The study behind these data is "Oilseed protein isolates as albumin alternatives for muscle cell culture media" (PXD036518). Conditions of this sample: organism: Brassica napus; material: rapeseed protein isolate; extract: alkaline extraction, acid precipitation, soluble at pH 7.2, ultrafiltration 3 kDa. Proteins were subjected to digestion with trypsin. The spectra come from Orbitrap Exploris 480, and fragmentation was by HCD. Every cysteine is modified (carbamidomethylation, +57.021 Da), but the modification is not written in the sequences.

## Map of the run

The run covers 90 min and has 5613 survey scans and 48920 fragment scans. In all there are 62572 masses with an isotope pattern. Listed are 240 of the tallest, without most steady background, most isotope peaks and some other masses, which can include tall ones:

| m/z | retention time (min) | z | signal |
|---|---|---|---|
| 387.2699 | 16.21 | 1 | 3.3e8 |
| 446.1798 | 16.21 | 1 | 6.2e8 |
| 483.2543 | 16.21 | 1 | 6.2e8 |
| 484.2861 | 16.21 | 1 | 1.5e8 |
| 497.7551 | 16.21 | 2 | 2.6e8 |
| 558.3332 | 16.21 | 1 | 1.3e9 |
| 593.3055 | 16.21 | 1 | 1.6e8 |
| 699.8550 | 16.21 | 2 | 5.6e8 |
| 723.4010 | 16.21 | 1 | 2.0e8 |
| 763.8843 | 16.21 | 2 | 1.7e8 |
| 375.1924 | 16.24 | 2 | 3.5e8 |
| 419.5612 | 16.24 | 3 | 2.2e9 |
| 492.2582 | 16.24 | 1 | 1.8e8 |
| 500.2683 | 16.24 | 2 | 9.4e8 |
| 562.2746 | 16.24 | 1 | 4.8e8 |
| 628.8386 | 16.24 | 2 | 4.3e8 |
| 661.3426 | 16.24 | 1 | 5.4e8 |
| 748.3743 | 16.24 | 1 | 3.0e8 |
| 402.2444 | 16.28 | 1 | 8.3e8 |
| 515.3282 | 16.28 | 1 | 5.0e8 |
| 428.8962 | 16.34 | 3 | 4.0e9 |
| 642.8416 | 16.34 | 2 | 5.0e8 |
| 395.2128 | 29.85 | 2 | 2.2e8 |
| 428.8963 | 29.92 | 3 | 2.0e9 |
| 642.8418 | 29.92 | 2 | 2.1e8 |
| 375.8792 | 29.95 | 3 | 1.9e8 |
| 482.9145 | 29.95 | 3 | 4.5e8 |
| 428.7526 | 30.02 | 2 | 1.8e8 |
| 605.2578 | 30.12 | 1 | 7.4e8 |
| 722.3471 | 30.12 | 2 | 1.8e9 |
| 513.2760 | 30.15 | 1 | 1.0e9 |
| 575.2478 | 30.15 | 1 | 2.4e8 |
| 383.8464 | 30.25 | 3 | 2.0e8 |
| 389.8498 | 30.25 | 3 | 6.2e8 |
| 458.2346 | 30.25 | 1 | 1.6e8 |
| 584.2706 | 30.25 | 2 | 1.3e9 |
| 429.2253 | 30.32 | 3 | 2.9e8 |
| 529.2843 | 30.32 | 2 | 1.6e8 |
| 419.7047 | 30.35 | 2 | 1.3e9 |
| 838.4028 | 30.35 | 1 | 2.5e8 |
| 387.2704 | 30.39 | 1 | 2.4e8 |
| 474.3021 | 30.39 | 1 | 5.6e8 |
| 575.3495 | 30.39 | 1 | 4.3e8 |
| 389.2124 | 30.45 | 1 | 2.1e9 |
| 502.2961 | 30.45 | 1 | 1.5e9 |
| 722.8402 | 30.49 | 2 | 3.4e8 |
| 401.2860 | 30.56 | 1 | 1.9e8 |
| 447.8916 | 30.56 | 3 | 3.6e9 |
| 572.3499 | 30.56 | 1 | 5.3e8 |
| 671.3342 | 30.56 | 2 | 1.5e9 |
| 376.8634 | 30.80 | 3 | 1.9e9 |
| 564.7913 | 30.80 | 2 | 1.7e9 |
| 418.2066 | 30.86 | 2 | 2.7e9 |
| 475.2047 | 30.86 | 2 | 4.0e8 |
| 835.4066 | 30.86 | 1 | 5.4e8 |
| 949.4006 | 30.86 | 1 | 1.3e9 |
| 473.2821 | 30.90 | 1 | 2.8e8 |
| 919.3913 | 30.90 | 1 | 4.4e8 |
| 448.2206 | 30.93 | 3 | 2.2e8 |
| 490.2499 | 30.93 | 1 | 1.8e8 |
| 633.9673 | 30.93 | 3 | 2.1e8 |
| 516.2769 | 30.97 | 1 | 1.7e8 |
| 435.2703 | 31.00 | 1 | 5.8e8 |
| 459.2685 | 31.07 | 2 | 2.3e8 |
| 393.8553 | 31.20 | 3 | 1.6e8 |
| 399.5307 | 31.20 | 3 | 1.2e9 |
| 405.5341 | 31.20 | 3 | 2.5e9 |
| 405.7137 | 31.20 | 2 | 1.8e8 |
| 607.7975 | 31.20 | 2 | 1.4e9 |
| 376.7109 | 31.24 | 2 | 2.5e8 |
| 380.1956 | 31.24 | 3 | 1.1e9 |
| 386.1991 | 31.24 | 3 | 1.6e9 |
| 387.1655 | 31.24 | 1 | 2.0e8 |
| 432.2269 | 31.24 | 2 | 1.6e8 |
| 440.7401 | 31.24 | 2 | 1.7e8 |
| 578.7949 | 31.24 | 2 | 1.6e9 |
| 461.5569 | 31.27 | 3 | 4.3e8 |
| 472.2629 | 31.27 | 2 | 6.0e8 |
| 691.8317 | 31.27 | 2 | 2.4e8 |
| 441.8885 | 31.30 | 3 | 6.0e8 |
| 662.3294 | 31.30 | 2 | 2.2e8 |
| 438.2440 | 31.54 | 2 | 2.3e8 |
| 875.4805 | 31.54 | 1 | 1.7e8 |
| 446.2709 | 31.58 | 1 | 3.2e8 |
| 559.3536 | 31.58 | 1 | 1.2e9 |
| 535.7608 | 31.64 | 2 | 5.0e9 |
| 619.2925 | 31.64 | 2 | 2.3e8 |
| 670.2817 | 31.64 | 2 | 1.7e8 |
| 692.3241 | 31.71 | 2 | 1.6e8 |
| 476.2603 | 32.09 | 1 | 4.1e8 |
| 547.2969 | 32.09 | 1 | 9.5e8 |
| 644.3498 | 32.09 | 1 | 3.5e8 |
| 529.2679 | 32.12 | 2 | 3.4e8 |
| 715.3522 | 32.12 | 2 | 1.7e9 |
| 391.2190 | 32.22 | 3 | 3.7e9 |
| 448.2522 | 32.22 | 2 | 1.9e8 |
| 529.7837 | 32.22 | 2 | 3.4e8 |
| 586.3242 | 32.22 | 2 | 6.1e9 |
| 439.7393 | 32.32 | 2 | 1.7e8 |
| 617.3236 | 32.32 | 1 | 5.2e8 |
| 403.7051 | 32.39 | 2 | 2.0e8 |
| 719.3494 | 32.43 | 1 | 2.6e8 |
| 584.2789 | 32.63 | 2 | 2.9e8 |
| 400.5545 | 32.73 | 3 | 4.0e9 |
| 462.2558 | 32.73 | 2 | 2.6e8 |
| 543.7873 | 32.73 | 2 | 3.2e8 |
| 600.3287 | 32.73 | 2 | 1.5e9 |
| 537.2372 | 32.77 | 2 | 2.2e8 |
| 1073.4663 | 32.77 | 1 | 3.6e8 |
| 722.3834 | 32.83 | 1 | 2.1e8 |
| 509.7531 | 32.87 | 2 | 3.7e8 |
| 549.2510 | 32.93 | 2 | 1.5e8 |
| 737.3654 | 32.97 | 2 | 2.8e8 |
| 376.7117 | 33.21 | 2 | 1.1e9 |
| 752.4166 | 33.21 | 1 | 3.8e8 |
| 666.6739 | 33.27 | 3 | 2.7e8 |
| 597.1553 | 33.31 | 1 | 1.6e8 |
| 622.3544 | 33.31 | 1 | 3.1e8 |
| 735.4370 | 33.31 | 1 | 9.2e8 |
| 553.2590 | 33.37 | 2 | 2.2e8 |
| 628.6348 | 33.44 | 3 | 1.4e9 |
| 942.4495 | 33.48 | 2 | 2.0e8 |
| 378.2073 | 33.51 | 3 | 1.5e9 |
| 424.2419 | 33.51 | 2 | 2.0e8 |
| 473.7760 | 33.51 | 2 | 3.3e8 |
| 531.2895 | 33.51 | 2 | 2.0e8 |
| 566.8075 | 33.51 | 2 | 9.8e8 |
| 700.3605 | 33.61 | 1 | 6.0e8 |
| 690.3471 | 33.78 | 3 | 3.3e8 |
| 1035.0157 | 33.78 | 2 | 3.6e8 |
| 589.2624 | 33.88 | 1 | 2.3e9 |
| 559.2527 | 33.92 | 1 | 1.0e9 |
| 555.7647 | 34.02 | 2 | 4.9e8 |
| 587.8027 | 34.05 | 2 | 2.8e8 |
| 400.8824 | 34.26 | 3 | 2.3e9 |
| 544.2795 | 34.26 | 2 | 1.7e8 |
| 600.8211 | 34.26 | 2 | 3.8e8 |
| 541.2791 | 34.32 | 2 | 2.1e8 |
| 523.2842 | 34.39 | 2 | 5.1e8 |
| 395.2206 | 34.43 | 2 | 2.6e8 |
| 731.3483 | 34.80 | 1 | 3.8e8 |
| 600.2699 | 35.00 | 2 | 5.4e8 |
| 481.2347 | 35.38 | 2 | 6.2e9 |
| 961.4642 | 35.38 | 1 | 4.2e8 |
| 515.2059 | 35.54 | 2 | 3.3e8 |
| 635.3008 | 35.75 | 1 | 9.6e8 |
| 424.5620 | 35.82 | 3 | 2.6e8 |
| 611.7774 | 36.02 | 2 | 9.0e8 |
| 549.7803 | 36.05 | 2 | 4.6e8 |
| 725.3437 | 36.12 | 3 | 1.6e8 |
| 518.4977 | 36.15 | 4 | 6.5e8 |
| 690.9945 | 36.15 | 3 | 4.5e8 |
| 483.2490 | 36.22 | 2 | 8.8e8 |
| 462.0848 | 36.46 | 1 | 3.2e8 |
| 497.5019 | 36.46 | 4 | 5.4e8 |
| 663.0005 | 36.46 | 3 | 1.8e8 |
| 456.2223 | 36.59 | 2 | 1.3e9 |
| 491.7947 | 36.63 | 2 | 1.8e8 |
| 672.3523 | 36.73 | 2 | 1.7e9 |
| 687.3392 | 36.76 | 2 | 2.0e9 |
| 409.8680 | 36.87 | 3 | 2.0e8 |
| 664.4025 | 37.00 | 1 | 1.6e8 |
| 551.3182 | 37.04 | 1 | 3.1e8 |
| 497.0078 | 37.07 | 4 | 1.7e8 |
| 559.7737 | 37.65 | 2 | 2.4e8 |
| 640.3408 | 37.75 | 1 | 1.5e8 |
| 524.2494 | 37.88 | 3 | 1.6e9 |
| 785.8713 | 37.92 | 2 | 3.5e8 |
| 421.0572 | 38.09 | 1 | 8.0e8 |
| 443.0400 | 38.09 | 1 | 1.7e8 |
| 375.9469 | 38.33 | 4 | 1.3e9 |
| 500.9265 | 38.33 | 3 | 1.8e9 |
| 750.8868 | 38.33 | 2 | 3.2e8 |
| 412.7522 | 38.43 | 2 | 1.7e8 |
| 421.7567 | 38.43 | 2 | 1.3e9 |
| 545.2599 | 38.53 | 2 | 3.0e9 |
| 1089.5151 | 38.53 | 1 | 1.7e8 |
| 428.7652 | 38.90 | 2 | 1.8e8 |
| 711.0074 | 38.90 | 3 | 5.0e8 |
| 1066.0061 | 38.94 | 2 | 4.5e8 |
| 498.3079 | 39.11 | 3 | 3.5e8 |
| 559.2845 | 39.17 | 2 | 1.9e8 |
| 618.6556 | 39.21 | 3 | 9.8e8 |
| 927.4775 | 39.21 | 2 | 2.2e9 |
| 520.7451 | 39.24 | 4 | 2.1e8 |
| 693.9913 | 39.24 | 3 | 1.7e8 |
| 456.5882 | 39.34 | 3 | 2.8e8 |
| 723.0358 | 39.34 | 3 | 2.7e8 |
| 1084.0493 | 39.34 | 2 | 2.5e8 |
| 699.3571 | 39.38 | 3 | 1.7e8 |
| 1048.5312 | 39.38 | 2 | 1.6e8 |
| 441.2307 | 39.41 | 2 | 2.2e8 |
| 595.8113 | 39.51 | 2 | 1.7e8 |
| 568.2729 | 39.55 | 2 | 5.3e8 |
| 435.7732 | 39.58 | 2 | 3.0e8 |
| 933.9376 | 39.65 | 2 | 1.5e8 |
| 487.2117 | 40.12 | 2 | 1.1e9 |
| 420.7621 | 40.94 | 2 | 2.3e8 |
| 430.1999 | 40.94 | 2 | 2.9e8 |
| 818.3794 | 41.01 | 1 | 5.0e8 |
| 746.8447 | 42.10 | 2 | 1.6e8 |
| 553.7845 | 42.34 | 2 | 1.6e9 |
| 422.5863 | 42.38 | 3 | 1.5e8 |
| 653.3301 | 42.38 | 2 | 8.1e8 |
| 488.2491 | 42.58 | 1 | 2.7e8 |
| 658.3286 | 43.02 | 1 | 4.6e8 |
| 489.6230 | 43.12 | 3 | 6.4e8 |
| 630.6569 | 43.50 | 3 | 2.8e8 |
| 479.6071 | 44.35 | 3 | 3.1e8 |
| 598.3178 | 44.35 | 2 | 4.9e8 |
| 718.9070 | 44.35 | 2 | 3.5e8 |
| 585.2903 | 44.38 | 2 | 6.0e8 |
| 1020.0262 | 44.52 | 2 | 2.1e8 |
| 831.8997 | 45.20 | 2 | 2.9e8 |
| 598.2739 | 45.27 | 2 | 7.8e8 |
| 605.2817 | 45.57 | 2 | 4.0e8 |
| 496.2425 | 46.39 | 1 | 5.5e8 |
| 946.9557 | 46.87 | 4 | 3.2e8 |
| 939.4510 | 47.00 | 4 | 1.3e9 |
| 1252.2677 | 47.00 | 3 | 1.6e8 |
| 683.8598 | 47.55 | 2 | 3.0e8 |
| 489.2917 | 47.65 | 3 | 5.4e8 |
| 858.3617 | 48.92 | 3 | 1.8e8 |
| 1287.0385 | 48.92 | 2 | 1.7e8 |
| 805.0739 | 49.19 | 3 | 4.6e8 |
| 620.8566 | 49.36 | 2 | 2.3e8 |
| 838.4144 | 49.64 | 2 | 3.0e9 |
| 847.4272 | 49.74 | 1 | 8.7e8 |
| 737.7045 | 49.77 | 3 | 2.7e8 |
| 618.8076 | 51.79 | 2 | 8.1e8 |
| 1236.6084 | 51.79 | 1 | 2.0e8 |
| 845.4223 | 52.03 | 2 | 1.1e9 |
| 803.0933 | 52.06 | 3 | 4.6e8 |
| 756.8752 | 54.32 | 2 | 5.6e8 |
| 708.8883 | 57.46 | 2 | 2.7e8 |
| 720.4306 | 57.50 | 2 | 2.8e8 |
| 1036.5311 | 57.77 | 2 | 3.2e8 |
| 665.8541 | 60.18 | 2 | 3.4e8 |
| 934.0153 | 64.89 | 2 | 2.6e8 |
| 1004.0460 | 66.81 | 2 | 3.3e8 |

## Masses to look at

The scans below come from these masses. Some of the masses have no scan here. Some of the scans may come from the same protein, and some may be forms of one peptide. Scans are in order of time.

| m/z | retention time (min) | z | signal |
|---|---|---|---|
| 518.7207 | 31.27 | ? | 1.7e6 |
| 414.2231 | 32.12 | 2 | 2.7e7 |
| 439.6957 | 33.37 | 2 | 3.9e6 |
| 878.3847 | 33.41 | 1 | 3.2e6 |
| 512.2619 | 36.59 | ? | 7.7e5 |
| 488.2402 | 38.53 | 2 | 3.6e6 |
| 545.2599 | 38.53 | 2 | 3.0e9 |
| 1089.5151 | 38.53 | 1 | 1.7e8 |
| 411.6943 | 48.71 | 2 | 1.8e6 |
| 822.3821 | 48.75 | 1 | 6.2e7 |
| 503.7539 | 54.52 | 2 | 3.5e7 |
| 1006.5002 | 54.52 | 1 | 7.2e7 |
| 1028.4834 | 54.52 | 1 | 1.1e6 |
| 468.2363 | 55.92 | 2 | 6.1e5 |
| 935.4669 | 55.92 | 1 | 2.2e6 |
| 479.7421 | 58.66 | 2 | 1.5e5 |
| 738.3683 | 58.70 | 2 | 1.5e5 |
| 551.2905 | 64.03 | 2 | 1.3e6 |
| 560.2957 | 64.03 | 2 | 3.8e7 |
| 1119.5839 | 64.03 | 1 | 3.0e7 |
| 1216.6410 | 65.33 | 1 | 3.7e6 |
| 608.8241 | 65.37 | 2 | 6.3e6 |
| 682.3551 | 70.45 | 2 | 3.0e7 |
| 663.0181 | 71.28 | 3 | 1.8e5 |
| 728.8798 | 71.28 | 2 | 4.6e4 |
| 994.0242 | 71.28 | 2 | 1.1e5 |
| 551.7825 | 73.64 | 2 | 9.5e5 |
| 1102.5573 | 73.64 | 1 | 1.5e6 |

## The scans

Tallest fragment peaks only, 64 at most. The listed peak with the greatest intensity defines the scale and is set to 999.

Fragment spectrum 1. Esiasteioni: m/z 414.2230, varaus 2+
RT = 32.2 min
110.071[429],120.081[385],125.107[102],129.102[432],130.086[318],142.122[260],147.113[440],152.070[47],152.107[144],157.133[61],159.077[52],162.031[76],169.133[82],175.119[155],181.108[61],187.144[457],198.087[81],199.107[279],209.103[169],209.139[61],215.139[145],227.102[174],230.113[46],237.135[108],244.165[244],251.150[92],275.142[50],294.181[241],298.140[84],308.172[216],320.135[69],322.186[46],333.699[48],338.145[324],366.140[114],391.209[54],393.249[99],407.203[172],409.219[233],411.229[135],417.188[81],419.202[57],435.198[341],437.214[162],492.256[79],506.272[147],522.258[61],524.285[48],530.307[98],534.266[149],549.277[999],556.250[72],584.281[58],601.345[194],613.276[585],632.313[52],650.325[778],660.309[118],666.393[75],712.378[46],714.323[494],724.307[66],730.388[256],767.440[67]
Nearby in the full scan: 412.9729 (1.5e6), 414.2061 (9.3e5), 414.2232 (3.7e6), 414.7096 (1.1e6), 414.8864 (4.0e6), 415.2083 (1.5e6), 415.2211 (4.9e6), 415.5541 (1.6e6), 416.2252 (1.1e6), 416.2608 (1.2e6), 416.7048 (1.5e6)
Match: HLADFPK, likely, 75%
Protein: Protein SDA1 (LOC100816774, I1LNE9, Glycine max), if the peptide is right
Assignments:
- 110.071: immonium H
- 120.081: immonium F
- 129.102: y1-H2O
- 130.086: y1-NH3
- 147.113: y1
- 244.165: y2
- 251.150: b2
- 322.186: b3
- 409.219: a4
- 419.202: b4-H2O
- 437.214: b4
- 584.281: b5

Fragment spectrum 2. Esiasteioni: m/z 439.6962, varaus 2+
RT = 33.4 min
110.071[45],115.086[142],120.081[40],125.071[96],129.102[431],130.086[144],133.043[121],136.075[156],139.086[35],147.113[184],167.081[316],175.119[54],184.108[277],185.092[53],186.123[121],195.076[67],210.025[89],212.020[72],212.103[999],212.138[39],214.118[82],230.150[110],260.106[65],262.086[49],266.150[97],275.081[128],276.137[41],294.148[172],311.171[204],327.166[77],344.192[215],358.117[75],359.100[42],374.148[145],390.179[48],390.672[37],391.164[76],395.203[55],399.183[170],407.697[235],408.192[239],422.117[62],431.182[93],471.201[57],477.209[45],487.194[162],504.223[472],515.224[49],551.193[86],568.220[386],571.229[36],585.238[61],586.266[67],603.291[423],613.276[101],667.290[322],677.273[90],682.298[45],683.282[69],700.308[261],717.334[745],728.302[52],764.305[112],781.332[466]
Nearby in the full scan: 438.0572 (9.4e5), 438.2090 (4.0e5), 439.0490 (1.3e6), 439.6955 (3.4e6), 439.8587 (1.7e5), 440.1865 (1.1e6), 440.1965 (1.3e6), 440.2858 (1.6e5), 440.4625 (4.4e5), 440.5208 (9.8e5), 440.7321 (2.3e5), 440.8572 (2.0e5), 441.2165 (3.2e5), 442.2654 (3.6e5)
Match: PNVCNM[Oxidation]K, near certain, 99%
Protein: Napin-1A (P24565)
Assignments:
- 129.102: y1-H2O
- 130.086: y1-NH3
- 133.043: immonium C(cam)
- 147.113: y1
- 184.108: a2
- 195.076: b2-NH3
- 212.103: b2
- 230.150: y2-CH4SO
- 276.137: y2-H2O
- 294.148: y2
- 311.171: b3
- 344.192: y3-CH4SO
- 374.148: internal-NVC
- 390.179: y3-H2O
- 407.697: p-CH4SO++
- 408.192: y3
- 422.117: internal-CNM[Oxidation]
- 431.182: p-NH3++
- 471.201: b4
- 504.223: y4-CH4SO
- 551.193: y4-NH3
- 568.220: y4
- 585.238: b5
- 603.291: y5-CH4SO
- 667.290: y5
- 717.334: y6-CH4SO
- 764.305: y6-NH3
- 781.332: y6

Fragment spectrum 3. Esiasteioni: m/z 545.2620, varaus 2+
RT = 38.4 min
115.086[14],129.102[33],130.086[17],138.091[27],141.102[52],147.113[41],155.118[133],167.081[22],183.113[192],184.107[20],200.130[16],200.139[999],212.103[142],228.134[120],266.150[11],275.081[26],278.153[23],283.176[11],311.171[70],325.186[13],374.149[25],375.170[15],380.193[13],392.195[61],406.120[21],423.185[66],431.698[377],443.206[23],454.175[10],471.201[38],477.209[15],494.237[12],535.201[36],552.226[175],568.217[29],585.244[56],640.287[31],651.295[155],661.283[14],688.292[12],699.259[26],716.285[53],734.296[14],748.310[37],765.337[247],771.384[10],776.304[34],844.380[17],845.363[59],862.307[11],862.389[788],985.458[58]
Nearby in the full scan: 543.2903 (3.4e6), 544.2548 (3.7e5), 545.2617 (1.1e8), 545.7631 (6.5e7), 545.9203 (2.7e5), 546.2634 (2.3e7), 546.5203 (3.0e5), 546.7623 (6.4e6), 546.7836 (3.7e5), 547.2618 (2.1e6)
Match: NLPNVCNMK, near certain, 99%
Protein: Napin-1A (P24565)
Assignments:
- 129.102: y1-H2O
- 130.086: y1-NH3
- 147.113: y1
- 184.107: internal-PN-CO
- 200.139: a2
- 212.103: internal-PN
- 228.134: b2
- 275.081: internal-CN
- 278.153: y2
- 311.171: internal-PNV
- 325.186: b3
- 374.149: internal-NVC
- 375.170: y3-NH3
- 392.195: y3
- 406.120: internal-CNM
- 423.185: y7-NH3++
- 431.698: y7++
- 471.201: internal-PNVC
- 535.201: y4-NH3
- 552.226: y4
- 585.244: internal-PNVCN
- 651.295: y5
- 716.285: internal-PNVCNM
- 748.310: y6-NH3
- 765.337: y6
- 845.363: y7-NH3
- 862.389: y7

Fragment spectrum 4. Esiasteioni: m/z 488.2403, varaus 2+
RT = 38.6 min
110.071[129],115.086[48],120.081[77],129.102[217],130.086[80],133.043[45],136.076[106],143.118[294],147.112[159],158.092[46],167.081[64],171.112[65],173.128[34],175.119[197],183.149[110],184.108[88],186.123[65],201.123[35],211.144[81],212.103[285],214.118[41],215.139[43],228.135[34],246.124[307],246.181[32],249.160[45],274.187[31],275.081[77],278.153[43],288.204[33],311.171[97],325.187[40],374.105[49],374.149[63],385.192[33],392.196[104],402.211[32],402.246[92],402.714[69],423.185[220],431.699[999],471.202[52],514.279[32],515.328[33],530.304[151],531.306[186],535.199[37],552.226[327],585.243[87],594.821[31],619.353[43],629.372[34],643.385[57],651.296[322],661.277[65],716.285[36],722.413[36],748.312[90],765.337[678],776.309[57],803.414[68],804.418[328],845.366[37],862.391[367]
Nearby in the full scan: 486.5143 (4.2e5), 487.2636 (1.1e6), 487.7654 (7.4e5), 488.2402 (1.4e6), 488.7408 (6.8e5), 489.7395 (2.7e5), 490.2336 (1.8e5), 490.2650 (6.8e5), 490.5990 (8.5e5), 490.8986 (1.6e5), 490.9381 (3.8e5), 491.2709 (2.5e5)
Compared with scan 3, this peptide measures about 114.04 Da lighter. The two peak together, so the shorter may have broken off the longer in the ion source. Recurring here: scan 3's y1, y2, y3, y4, y5, y6, y7 and y7++. Shifted by that mass: scan 3's b3 to 211.144 (b2 here).
Match: LPNVCNMK, near certain, 99%
Protein: Napin-1A (P24565)
Assignments:
- 129.102: y1-H2O
- 130.086: y1-NH3
- 133.043: immonium C(cam)
- 147.112: y1
- 183.149: a2
- 184.108: internal-PN-CO
- 186.123: internal-NV-CO
- 211.144: b2
- 212.103: internal-PN
- 214.118: internal-NV
- 275.081: internal-CN
- 278.153: y2
- 311.171: internal-PNV
- 325.187: b3
- 374.149: internal-NVC
- 392.196: y3
- 423.185: y7-NH3++
- 431.699: y7++
- 471.202: internal-PNVC
- 535.199: y4-NH3
- 552.226: y4
- 585.243: internal-PNVCN
- 651.296: y5
- 716.285: internal-PNVCNM
- 748.312: y6-NH3
- 765.337: y6
- 845.366: y7-NH3
- 862.391: y7

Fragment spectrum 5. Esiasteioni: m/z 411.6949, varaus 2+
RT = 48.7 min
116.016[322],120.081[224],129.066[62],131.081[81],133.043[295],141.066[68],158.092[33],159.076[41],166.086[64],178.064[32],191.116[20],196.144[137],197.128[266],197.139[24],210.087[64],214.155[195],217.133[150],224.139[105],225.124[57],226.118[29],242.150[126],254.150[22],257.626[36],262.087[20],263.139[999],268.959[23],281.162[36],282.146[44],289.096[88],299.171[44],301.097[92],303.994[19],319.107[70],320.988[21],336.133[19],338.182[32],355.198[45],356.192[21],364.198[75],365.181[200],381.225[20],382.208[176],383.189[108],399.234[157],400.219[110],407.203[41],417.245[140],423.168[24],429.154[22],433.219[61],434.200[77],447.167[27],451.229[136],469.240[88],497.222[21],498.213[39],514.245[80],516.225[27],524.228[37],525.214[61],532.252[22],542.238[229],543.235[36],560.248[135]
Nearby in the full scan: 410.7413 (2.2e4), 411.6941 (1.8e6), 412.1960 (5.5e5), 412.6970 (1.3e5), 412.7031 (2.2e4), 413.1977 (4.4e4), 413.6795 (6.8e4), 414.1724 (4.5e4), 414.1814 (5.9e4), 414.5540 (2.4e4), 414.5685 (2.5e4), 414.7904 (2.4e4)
Match: QIGTCPF, very likely, 95%
Protein: Napin-1A (P24565)
Assignments:
- 120.081: immonium F
- 131.081: internal-GT-CO
- 133.043: immonium C(cam)
- 141.066: internal-GT-H2O
- 159.076: internal-GT
- 166.086: y1
- 214.155: a2
- 224.139: b2-H2O
- 225.124: b2-NH3
- 242.150: b2
- 262.087: internal-TC
- 263.139: y2
- 281.162: b3-H2O
- 282.146: b3-NH3
- 299.171: b3
- 301.097: internal-GTC-H2O
- 319.107: internal-GTC
- 382.208: b4-H2O
- 383.189: b4-NH3
- 400.219: b4
- 423.168: y3
- 532.252: a5
- 542.238: b5-H2O
- 560.248: b5

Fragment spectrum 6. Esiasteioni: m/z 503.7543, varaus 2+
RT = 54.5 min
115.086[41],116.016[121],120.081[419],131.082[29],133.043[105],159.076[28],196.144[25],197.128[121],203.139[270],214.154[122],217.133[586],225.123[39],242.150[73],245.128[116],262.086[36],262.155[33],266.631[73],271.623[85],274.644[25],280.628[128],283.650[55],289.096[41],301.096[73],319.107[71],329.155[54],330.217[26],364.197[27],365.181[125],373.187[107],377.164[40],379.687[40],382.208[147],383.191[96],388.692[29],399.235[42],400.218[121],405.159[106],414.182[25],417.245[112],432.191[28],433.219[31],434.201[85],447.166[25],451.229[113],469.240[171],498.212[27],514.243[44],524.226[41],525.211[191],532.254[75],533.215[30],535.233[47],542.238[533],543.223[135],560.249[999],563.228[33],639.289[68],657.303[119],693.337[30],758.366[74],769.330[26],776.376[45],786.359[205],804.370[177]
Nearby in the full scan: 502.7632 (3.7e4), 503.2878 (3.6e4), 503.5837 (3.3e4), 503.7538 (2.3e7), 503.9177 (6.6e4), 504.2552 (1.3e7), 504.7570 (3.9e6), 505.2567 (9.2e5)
Against scan 5, the neutral mass is about 184.12 Da heavier. Shared peaks include that scan's b2, b4 and b5.
Match: QIGTCPFIA, near certain, 98%
Protein: Napin-1A (P24565)
Assignments:
- 120.081: immonium F
- 131.082: internal-GT-CO
- 133.043: immonium C(cam)
- 159.076: internal-GT
- 203.139: y2
- 214.154: a2
- 217.133: internal-PF-CO
- 225.123: b2-NH3
- 242.150: b2
- 245.128: internal-PF
- 262.086: internal-TC
- 301.096: internal-GTC-H2O
- 319.107: internal-GTC
- 382.208: b4-H2O
- 383.191: b4-NH3
- 400.218: b4
- 405.159: internal-CPF
- 432.191: internal-IGTC
- 532.254: a5
- 542.238: b5-H2O
- 543.223: b5-NH3
- 560.249: b5
- 639.289: b6-H2O
- 657.303: b6
- 776.376: a7
- 786.359: b7-H2O
- 804.370: b7

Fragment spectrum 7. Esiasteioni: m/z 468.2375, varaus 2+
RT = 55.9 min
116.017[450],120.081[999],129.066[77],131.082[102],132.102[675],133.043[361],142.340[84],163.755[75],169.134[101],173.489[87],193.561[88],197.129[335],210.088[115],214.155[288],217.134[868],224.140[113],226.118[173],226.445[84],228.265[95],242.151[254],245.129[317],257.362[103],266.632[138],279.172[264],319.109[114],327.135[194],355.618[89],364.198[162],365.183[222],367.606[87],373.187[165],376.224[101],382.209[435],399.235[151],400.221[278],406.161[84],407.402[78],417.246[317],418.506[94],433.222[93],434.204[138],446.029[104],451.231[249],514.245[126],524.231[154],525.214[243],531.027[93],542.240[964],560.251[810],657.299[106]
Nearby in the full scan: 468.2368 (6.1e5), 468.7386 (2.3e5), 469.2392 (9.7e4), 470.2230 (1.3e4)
Against scan 6, the neutral mass is about 71.03 Da lighter. Recurring here: that scan's b2, b4, b5 and b6. Moved by the same mass: that scan's y2 to 132.102 (y1 here).
Match: QIGTCPFI, near certain, 98%
Protein: Napin-1A (P24565)
Assignments:
- 120.081: immonium F
- 132.102: y1
- 133.043: immonium C(cam)
- 214.155: a2
- 217.134: internal-PF-CO
- 224.140: b2-H2O
- 242.151: b2
- 245.129: internal-PF
- 279.172: y2
- 319.109: internal-GTC
- 376.224: y3
- 382.209: b4-H2O
- 400.221: b4
- 542.240: b5-H2O
- 560.251: b5
- 657.299: b6

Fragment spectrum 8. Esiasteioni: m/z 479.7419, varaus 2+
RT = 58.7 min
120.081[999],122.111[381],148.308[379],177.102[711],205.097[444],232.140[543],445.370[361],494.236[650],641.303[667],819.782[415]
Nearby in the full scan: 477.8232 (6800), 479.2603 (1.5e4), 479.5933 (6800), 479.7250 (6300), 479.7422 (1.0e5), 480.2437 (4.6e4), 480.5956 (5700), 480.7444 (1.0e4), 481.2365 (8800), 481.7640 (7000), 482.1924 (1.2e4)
Match: GFLFFDGR, very likely, 95%
Protein: BnaC01g37130D protein (BnaC01g37130D, A0A078H3M0)
Assignments:
- 120.081: immonium F
- 177.102: a2
- 205.097: b2
- 232.140: y2
- 494.236: y4
- 641.303: y5

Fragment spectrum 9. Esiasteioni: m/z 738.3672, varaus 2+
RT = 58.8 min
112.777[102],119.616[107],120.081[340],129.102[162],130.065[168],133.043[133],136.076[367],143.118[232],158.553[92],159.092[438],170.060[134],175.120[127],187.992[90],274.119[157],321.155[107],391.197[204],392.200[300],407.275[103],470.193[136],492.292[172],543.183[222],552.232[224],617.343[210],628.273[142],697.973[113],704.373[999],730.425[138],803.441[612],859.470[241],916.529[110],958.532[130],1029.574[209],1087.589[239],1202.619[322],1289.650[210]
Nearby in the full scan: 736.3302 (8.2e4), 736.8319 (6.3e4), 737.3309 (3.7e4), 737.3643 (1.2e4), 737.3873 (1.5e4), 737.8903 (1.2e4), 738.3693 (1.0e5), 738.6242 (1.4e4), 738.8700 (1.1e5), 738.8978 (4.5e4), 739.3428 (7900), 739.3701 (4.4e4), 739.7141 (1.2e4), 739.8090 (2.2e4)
Match: WSDGNIVPDFIGR, near certain, 99%
Protein: BnaC01g37130D protein (BnaC01g37130D, A0A078H3M0)
Assignments:
- 120.081: immonium F
- 159.092: immonium W
- 175.120: y1
- 274.119: b2
- 492.292: y4
- 543.183: b5-NH3
- 704.373: y6
- 803.441: y7
- 916.529: y8
- 1087.589: y10
- 1202.619: y11
- 1289.650: y12

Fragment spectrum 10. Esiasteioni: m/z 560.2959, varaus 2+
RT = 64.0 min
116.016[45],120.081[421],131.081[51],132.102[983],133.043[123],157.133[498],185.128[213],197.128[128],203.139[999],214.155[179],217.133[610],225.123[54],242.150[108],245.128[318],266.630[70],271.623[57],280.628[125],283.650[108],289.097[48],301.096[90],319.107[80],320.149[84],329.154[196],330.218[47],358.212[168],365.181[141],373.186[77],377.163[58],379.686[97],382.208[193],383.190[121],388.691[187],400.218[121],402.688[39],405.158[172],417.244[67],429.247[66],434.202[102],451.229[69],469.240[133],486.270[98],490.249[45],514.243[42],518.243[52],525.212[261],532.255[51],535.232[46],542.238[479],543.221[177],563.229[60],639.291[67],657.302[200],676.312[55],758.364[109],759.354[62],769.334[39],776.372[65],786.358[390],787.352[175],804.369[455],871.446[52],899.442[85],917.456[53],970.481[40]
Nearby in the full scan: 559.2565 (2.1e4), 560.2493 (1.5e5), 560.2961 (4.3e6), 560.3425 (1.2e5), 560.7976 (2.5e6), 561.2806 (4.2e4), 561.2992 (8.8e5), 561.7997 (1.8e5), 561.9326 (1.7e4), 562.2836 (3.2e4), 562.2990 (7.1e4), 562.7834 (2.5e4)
Against scan 6, the neutral mass is about 113.08 Da heavier. Shared peaks include scan 6's b2, b4, b6 and b7.
Match: QIGTCPFIAI, near certain, 99%
Protein: Napin-1A (P24565)
Assignments:
- 120.081: immonium F
- 132.102: y1
- 133.043: immonium C(cam)
- 185.128: y2-H2O
- 203.139: y2
- 214.155: a2
- 217.133: internal-PF-CO
- 225.123: b2-NH3
- 242.150: b2
- 245.128: internal-PF
- 301.096: internal-GTC-H2O
- 319.107: internal-GTC
- 358.212: internal-PFI
- 382.208: b4-H2O
- 383.190: b4-NH3
- 400.218: b4
- 405.158: internal-CPF
- 429.247: internal-PFIA
- 518.243: internal-CPFI
- 542.238: b5-H2O
- 543.221: b5-NH3
- 639.291: b6-H2O
- 657.302: b6
- 776.372: a7
- 786.358: b7-H2O
- 804.369: b7
- 899.442: b8-H2O
- 917.456: b8
- 970.481: b9-H2O

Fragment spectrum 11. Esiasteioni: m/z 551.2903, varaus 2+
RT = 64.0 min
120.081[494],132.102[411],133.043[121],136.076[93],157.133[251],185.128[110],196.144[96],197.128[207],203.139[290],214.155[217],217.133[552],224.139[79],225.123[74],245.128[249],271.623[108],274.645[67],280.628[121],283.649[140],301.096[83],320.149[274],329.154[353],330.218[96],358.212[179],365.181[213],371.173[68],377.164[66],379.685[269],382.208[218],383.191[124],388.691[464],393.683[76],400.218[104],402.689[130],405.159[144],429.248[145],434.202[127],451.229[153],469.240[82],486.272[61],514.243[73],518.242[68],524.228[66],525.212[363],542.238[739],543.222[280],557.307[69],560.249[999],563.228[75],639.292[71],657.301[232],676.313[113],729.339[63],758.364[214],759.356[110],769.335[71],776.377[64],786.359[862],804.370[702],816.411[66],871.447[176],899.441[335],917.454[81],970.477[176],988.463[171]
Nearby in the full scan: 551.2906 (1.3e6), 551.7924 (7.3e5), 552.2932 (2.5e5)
Match: unknown

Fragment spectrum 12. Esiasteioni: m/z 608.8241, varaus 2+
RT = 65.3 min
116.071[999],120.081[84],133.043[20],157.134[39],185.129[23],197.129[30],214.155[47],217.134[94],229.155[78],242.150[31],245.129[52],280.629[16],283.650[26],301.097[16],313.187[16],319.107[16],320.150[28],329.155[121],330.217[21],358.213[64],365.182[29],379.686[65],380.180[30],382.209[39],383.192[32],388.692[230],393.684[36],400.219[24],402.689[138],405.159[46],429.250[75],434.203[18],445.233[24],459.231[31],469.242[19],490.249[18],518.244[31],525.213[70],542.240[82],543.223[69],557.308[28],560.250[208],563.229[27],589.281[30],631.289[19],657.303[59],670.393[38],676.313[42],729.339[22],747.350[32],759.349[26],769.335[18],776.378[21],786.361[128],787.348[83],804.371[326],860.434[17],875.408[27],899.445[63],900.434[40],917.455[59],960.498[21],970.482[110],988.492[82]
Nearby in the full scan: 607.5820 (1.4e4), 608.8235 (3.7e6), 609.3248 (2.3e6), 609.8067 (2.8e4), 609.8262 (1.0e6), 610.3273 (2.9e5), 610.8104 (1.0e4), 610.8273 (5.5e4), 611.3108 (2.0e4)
Against scan 10, the neutral mass is about 97.06 Da heavier. The peaks in common include that scan's b2, b4, b6, b7 and b8. Moved by the same mass: that scan's y1 to 229.155 (y2 here).
Match: QIGTCPFIAIP, near certain, 99%
Protein: Napin-1A (P24565)
Assignments:
- 116.071: y1
- 120.081: immonium F
- 133.043: immonium C(cam)
- 157.134: internal-IA-CO
- 185.129: internal-IA
- 214.155: a2
- 217.134: internal-PF-CO
- 229.155: y2
- 242.150: b2
- 245.129: internal-PF
- 301.097: internal-GTC-H2O
- 319.107: internal-GTC
- 358.213: internal-PFI
- 382.209: b4-H2O
- 383.192: b4-NH3
- 400.219: b4
- 405.159: internal-CPF
- 429.250: internal-PFIA
- 518.244: internal-CPFI
- 542.240: b5-H2O
- 543.223: b5-NH3
- 560.250: b5
- 657.303: b6
- 776.378: a7
- 786.361: b7-H2O
- 787.348: b7-NH3
- 804.371: b7
- 899.445: b8-H2O
- 900.434: b8-NH3
- 917.455: b8
- 960.498: a9
- 970.482: b9-H2O
- 988.492: b9

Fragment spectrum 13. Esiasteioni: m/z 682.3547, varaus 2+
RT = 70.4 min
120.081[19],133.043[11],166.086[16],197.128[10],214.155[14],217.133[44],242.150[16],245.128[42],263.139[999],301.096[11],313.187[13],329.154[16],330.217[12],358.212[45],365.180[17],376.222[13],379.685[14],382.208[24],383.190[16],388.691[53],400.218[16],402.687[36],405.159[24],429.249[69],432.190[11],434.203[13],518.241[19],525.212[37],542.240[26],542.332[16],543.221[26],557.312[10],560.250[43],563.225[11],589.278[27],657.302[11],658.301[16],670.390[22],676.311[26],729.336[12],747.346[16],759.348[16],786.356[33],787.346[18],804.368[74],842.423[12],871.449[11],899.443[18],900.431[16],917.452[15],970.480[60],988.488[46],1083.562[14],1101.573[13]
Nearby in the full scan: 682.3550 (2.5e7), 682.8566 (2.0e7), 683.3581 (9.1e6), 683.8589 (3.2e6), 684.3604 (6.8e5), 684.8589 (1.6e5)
Relative to scan 12, this peptide measures about 147.06 Da heavier. The peaks in common include scan 12's b2, b4, b5, b6, b7, b8 and b9. Moved by the same mass: scan 12's y1 to 263.139 (y2 here), y2 to 376.222 (y3 here).
Match: QIGTCPFIAIPF, near certain, 99%
Protein: Napin-1A (P24565)
Assignments:
- 120.081: immonium F
- 133.043: immonium C(cam)
- 166.086: y1
- 214.155: a2
- 242.150: b2
- 245.128: y2-H2O
- 263.139: y2
- 358.212: y3-H2O
- 376.222: y3
- 382.208: b4-H2O
- 383.190: b4-NH3
- 400.218: b4
- 405.159: internal-CPF
- 429.249: y4-H2O
- 432.190: internal-IGTC
- 518.241: internal-CPFI
- 542.240: b5-H2O
- 542.332: internal-PFIAI
- 543.221: b5-NH3
- 560.250: b5
- 657.302: b6
- 786.356: b7-H2O
- 787.346: b7-NH3
- 804.368: b7
- 899.443: b8-H2O
- 900.431: b8-NH3
- 917.452: b8
- 970.480: b9-H2O
- 988.488: b9
- 1083.562: b10-H2O
- 1101.573: b10

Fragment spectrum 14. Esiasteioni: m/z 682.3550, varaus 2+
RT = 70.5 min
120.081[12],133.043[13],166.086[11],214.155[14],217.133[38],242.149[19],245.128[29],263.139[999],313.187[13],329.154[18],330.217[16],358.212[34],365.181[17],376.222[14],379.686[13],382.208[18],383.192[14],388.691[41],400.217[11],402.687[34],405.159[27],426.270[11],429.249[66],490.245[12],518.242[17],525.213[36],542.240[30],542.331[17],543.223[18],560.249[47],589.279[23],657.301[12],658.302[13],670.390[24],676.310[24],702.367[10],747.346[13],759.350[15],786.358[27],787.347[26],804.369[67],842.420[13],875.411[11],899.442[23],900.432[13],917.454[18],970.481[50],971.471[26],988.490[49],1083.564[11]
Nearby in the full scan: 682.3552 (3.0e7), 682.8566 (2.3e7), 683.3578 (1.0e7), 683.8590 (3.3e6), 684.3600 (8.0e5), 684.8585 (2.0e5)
Same precursor as scan 13 and at about the same time. Shared peaks include scan 13's b5, b6, b7, b8, b9, y1, y2 and y3.
Match: QIGTCPFIAIPF, near certain, 99%
Protein: Napin-1A (P24565)
Assignments:
- 120.081: immonium F
- 133.043: immonium C(cam)
- 166.086: y1
- 214.155: a2
- 242.149: b2
- 245.128: y2-H2O
- 263.139: y2
- 358.212: y3-H2O
- 376.222: y3
- 382.208: b4-H2O
- 383.192: b4-NH3
- 400.217: b4
- 405.159: internal-CPF
- 429.249: y4-H2O
- 518.242: internal-CPFI
- 542.240: b5-H2O
- 542.331: internal-PFIAI
- 543.223: b5-NH3
- 560.249: b5
- 657.301: b6
- 786.358: b7-H2O
- 787.347: b7-NH3
- 804.369: b7
- 899.442: b8-H2O
- 900.432: b8-NH3
- 917.454: b8
- 970.481: b9-H2O
- 971.471: b9-NH3
- 988.490: b9
- 1083.564: b10-H2O

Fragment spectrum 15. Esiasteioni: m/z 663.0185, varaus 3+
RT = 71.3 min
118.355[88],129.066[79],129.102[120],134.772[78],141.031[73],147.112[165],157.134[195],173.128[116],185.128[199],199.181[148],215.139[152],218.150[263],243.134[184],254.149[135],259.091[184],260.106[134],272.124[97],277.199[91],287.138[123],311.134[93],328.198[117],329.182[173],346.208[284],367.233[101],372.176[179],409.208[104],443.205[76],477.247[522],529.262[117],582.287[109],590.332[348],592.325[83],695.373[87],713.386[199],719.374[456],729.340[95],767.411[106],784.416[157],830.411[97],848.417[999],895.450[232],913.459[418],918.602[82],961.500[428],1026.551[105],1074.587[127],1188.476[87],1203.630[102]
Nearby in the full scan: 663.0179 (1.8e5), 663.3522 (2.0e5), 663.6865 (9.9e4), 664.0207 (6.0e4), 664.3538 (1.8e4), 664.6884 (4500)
Match: IATVEQAAELIEELMQAK, near certain, 99%
Protein: Acyl carrier protein, chloroplastic (ACL1.C1, P08971)
Assignments:
- 129.102: y1-H2O
- 147.112: y1
- 157.134: a2
- 185.128: b2
- 215.139: internal-EL-CO
- 218.150: y2
- 243.134: internal-EL
- 259.091: internal-EE
- 260.106: internal-MQ
- 272.124: internal-AAE
- 328.198: y3-H2O
- 329.182: y3-NH3
- 346.208: y3
- 367.233: b4-H2O
- 372.176: internal-IEE
- 477.247: y4
- 590.332: y5
- 695.373: b7-H2O
- 713.386: b7
- 719.374: y6
- 784.416: b8
- 830.411: y7-H2O
- 848.417: y7
- 895.450: b9-H2O
- 913.459: b9
- 961.500: y8
- 1026.551: b10
- 1074.587: y9
- 1203.630: y10

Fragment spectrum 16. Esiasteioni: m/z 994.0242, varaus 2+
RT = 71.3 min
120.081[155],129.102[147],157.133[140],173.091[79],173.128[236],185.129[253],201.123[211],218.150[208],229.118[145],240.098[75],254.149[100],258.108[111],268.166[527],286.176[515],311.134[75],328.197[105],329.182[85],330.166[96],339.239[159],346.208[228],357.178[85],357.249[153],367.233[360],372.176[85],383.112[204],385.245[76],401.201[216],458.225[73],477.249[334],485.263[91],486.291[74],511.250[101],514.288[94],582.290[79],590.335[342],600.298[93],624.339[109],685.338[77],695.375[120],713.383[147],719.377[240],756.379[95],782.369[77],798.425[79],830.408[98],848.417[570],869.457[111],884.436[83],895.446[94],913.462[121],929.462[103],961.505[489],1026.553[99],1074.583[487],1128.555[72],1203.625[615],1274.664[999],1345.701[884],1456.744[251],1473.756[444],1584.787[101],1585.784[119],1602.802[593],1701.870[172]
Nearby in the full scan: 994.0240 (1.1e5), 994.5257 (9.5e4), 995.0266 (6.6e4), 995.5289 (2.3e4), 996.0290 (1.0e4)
The same neutral mass as scan 15, at another charge and at about the same time. Recurring here: that scan's y3, y4, y5, y6, y7, y8, y9 and y10.
Match: IATVEQAAELIEELMQAK, near certain, 99%
Protein: Acyl carrier protein, chloroplastic (ACL1.C1, P08971)
Assignments:
- 129.102: y1-H2O
- 157.133: a2
- 173.091: internal-AT
- 185.129: b2
- 201.123: y2-NH3
- 218.150: y2
- 229.118: internal-VE
- 240.098: internal-EQ-H2O
- 258.108: internal-EQ
- 268.166: b3-H2O
- 286.176: b3
- 328.197: y3-H2O
- 329.182: y3-NH3
- 330.166: internal-TVE
- 346.208: y3
- 357.178: internal-VEQ
- 357.249: a4
- 367.233: b4-H2O
- 372.176: internal-IEE
- 385.245: b4
- 401.201: internal-ATVE
- 458.225: internal-TVEQ
- 477.249: y4
- 485.263: internal-ELIE
- 486.291: a5
- 514.288: b5
- 590.335: y5
- 624.339: b6-H2O
- 695.375: b7-H2O
- 713.383: b7
- 719.377: y6
- 830.408: y7-H2O
- 848.417: y7
- 895.446: b9-H2O
- 913.462: b9
- 961.505: y8
- 1026.553: b10
- 1074.583: y9
- 1203.625: y10
- 1274.664: y11
- 1345.701: y12
- 1456.744: y13-NH3
- 1473.756: y13
- 1584.787: y14-H2O
- 1585.784: y14-NH3
- 1602.802: y14
- 1701.870: y15

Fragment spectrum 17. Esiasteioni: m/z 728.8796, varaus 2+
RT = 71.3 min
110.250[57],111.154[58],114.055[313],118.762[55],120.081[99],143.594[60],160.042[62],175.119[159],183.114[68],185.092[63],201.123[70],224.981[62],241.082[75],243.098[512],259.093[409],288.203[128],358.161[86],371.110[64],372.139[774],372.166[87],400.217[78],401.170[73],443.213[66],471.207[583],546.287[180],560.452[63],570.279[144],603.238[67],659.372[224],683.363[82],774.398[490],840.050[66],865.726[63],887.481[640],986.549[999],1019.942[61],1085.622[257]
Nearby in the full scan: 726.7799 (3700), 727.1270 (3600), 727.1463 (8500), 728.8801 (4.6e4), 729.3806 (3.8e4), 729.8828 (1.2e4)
Match: [Acetyl]-AEEVVLDLEELR, near certain, 99%
Protein: Calcyclin-binding protein (HID58_066235, A0ABQ7ZFK9)
Assignments:
- 114.055: b1
- 175.119: y1
- 241.082: internal-EE-H2O
- 243.098: b2
- 259.093: internal-EE
- 288.203: y2
- 358.161: internal-EEV
- 372.139: b3
- 400.217: y3-NH3
- 443.213: a4
- 471.207: b4
- 546.287: y4
- 570.279: b5
- 659.372: y5
- 683.363: b6
- 774.398: y6
- 887.481: y7
- 986.549: y8
- 1085.622: y9

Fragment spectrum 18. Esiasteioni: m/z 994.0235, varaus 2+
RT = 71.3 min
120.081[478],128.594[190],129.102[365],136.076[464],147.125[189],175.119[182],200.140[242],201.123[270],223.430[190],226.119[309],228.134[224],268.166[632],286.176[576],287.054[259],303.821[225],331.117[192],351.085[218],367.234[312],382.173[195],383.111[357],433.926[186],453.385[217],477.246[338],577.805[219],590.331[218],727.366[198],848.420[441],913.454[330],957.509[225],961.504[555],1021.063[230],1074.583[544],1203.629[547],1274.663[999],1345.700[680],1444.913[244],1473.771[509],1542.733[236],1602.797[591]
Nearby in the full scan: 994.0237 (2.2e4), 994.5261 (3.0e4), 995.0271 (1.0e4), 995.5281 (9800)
Same neutral mass as scan 15, at another charge and at about the same time. Shared peaks include scan 15's b9, y4, y5, y7, y8, y9 and y10.
Match: IATVEQAAELIEELMQAK, near certain, 99%
Protein: Acyl carrier protein, chloroplastic (ACL1.C1, P08971)
Assignments:
- 129.102: y1-H2O
- 200.140: y2-H2O
- 201.123: y2-NH3
- 268.166: b3-H2O
- 286.176: b3
- 367.234: b4-H2O
- 477.246: y4
- 590.331: y5
- 848.420: y7
- 913.454: b9
- 961.504: y8
- 1074.583: y9
- 1203.629: y10
- 1274.663: y11
- 1345.700: y12
- 1473.771: y13
- 1602.797: y14

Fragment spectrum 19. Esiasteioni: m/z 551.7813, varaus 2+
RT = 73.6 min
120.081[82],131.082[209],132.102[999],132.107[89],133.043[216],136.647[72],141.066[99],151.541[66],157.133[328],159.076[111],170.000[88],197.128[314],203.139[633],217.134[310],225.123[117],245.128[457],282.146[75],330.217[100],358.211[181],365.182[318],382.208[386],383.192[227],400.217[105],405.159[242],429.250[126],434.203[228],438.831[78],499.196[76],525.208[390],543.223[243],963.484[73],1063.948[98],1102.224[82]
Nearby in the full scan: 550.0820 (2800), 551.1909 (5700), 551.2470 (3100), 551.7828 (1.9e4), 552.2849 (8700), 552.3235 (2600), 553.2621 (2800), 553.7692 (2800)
Against scan 10, this peptide measures about 17.03 Da lighter. The peaks in common include that scan's y1 and y2. Moved by the same mass: that scan's b2 to 225.123, b4 to 383.192.
Match: [Gln->pyro-Glu]-QIGTCPFIAI, near certain, 99%
Protein: Napin-1A (P24565)
Assignments:
- 120.081: immonium F
- 131.082: internal-GT-CO
- 132.102: y1
- 133.043: immonium C(cam)
- 141.066: internal-GT-H2O
- 159.076: internal-GT
- 197.128: a2
- 203.139: y2
- 217.134: internal-PF-CO
- 225.123: b2
- 245.128: internal-PF
- 282.146: b3
- 358.211: internal-PFI
- 365.182: b4-H2O
- 383.192: b4
- 405.159: internal-CPF
- 429.250: internal-PFIA
- 525.208: b5-H2O
- 543.223: b5

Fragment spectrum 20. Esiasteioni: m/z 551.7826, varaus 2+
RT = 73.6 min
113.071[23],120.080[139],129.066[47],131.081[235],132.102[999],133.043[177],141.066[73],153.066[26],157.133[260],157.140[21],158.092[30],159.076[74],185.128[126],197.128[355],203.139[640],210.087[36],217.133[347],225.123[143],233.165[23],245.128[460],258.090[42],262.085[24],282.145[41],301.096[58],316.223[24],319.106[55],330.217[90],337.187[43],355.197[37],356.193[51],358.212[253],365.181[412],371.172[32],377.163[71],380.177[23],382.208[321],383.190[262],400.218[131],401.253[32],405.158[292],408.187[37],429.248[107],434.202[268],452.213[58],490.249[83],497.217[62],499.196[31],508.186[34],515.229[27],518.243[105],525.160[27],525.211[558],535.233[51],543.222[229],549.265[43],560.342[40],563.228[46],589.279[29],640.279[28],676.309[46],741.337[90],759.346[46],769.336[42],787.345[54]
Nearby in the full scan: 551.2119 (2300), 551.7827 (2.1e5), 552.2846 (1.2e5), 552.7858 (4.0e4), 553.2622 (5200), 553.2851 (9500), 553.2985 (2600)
Same precursor as scan 19 and at about the same time. Recurring here: that scan's b2, b3, b4, b5, y1 and y2.
Match: [Gln->pyro-Glu]-QIGTCPFIAI, near certain, 99%
Protein: Napin-1A (P24565)
Assignments:
- 120.080: immonium F
- 131.081: internal-GT-CO
- 132.102: y1
- 133.043: immonium C(cam)
- 141.066: internal-GT-H2O
- 159.076: internal-GT
- 185.128: y2-H2O
- 197.128: a2
- 203.139: y2
- 217.133: internal-PF-CO
- 225.123: b2
- 245.128: internal-PF
- 258.090: internal-CP
- 262.085: internal-TC
- 282.145: b3
- 301.096: internal-GTC-H2O
- 316.223: y3
- 319.106: internal-GTC
- 355.197: a4
- 358.212: internal-PFI
- 365.181: b4-H2O
- 383.190: b4
- 405.158: internal-CPF
- 429.248: internal-PFIA
- 515.229: a5
- 518.243: internal-CPFI
- 525.211: b5-H2O
- 543.222: b5
- 560.342: y5
- 640.279: b6
- 759.346: a7
- 769.336: b7-H2O
- 787.345: b7

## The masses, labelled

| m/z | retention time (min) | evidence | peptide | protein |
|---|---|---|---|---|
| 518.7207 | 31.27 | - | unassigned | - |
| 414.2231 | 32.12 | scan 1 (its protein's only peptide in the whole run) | HLADFPK (uncertain) | Protein SDA1 (I1LNE9), if the peptide is right (rests on one peptide) |
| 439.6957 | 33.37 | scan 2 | PNVCNM[Oxidation]K | Napin-1A (P24565) |
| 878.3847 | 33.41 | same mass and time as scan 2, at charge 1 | PNVCNM[Oxidation]K | Napin-1A (P24565) |
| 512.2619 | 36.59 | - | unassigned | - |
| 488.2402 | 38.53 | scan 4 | LPNVCNMK | Napin-1A (P24565) |
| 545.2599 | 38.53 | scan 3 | NLPNVCNMK | Napin-1A (P24565) |
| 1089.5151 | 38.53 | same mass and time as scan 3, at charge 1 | NLPNVCNMK | Napin-1A (P24565) |
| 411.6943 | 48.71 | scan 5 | QIGTCPF | Napin-1A (P24565) |
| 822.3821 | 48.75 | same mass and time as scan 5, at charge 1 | QIGTCPF | Napin-1A (P24565) |
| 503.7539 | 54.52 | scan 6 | QIGTCPFIA | Napin-1A (P24565) |
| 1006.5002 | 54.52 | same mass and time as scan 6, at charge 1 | QIGTCPFIA | Napin-1A (P24565) |
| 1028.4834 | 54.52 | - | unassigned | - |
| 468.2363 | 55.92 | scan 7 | QIGTCPFI | Napin-1A (P24565) |
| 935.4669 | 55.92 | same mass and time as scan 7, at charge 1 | QIGTCPFI | Napin-1A (P24565) |
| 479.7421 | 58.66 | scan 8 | GFLFFDGR | BnaC01g37130D protein (A0A078H3M0) |
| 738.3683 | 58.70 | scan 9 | WSDGNIVPDFIGR | BnaC01g37130D protein (A0A078H3M0) |
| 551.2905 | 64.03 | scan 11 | unassigned | - |
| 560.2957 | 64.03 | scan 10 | QIGTCPFIAI | Napin-1A (P24565) |
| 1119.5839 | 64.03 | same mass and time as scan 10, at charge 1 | QIGTCPFIAI | Napin-1A (P24565) |
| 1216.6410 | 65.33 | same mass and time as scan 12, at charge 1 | QIGTCPFIAIP | Napin-1A (P24565) |
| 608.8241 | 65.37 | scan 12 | QIGTCPFIAIP | Napin-1A (P24565) |
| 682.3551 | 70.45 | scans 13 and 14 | QIGTCPFIAIPF | Napin-1A (P24565) |
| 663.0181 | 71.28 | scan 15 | IATVEQAAELIEELMQAK | ACL1.C1 |
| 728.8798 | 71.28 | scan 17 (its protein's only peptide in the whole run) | [Acetyl]-AEEVVLDLEELR | Calcyclin-binding protein (A0ABQ7ZFK9) (rests on one peptide) |
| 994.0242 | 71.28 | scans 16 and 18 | IATVEQAAELIEELMQAK | ACL1.C1 |
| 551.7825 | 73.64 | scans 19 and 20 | [Gln->pyro-Glu]-QIGTCPFIAI | Napin-1A (P24565) |
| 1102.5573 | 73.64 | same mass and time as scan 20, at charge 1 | [Gln->pyro-Glu]-QIGTCPFIAI | Napin-1A (P24565) |

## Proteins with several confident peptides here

- Scans 2, 3, 4, 5, 6, 7, 10, 12, 13, 14, 19 and 20: 9 peptides of Napin-1A (P24565). These scans cover residues 88-108 of its 110 residues.
- Scans 8 and 9: 2 peptides of BnaC01g37130D protein (BnaC01g37130D, A0A078H3M0). These scans cover residues 72-84 and 309-316 of its 359 residues.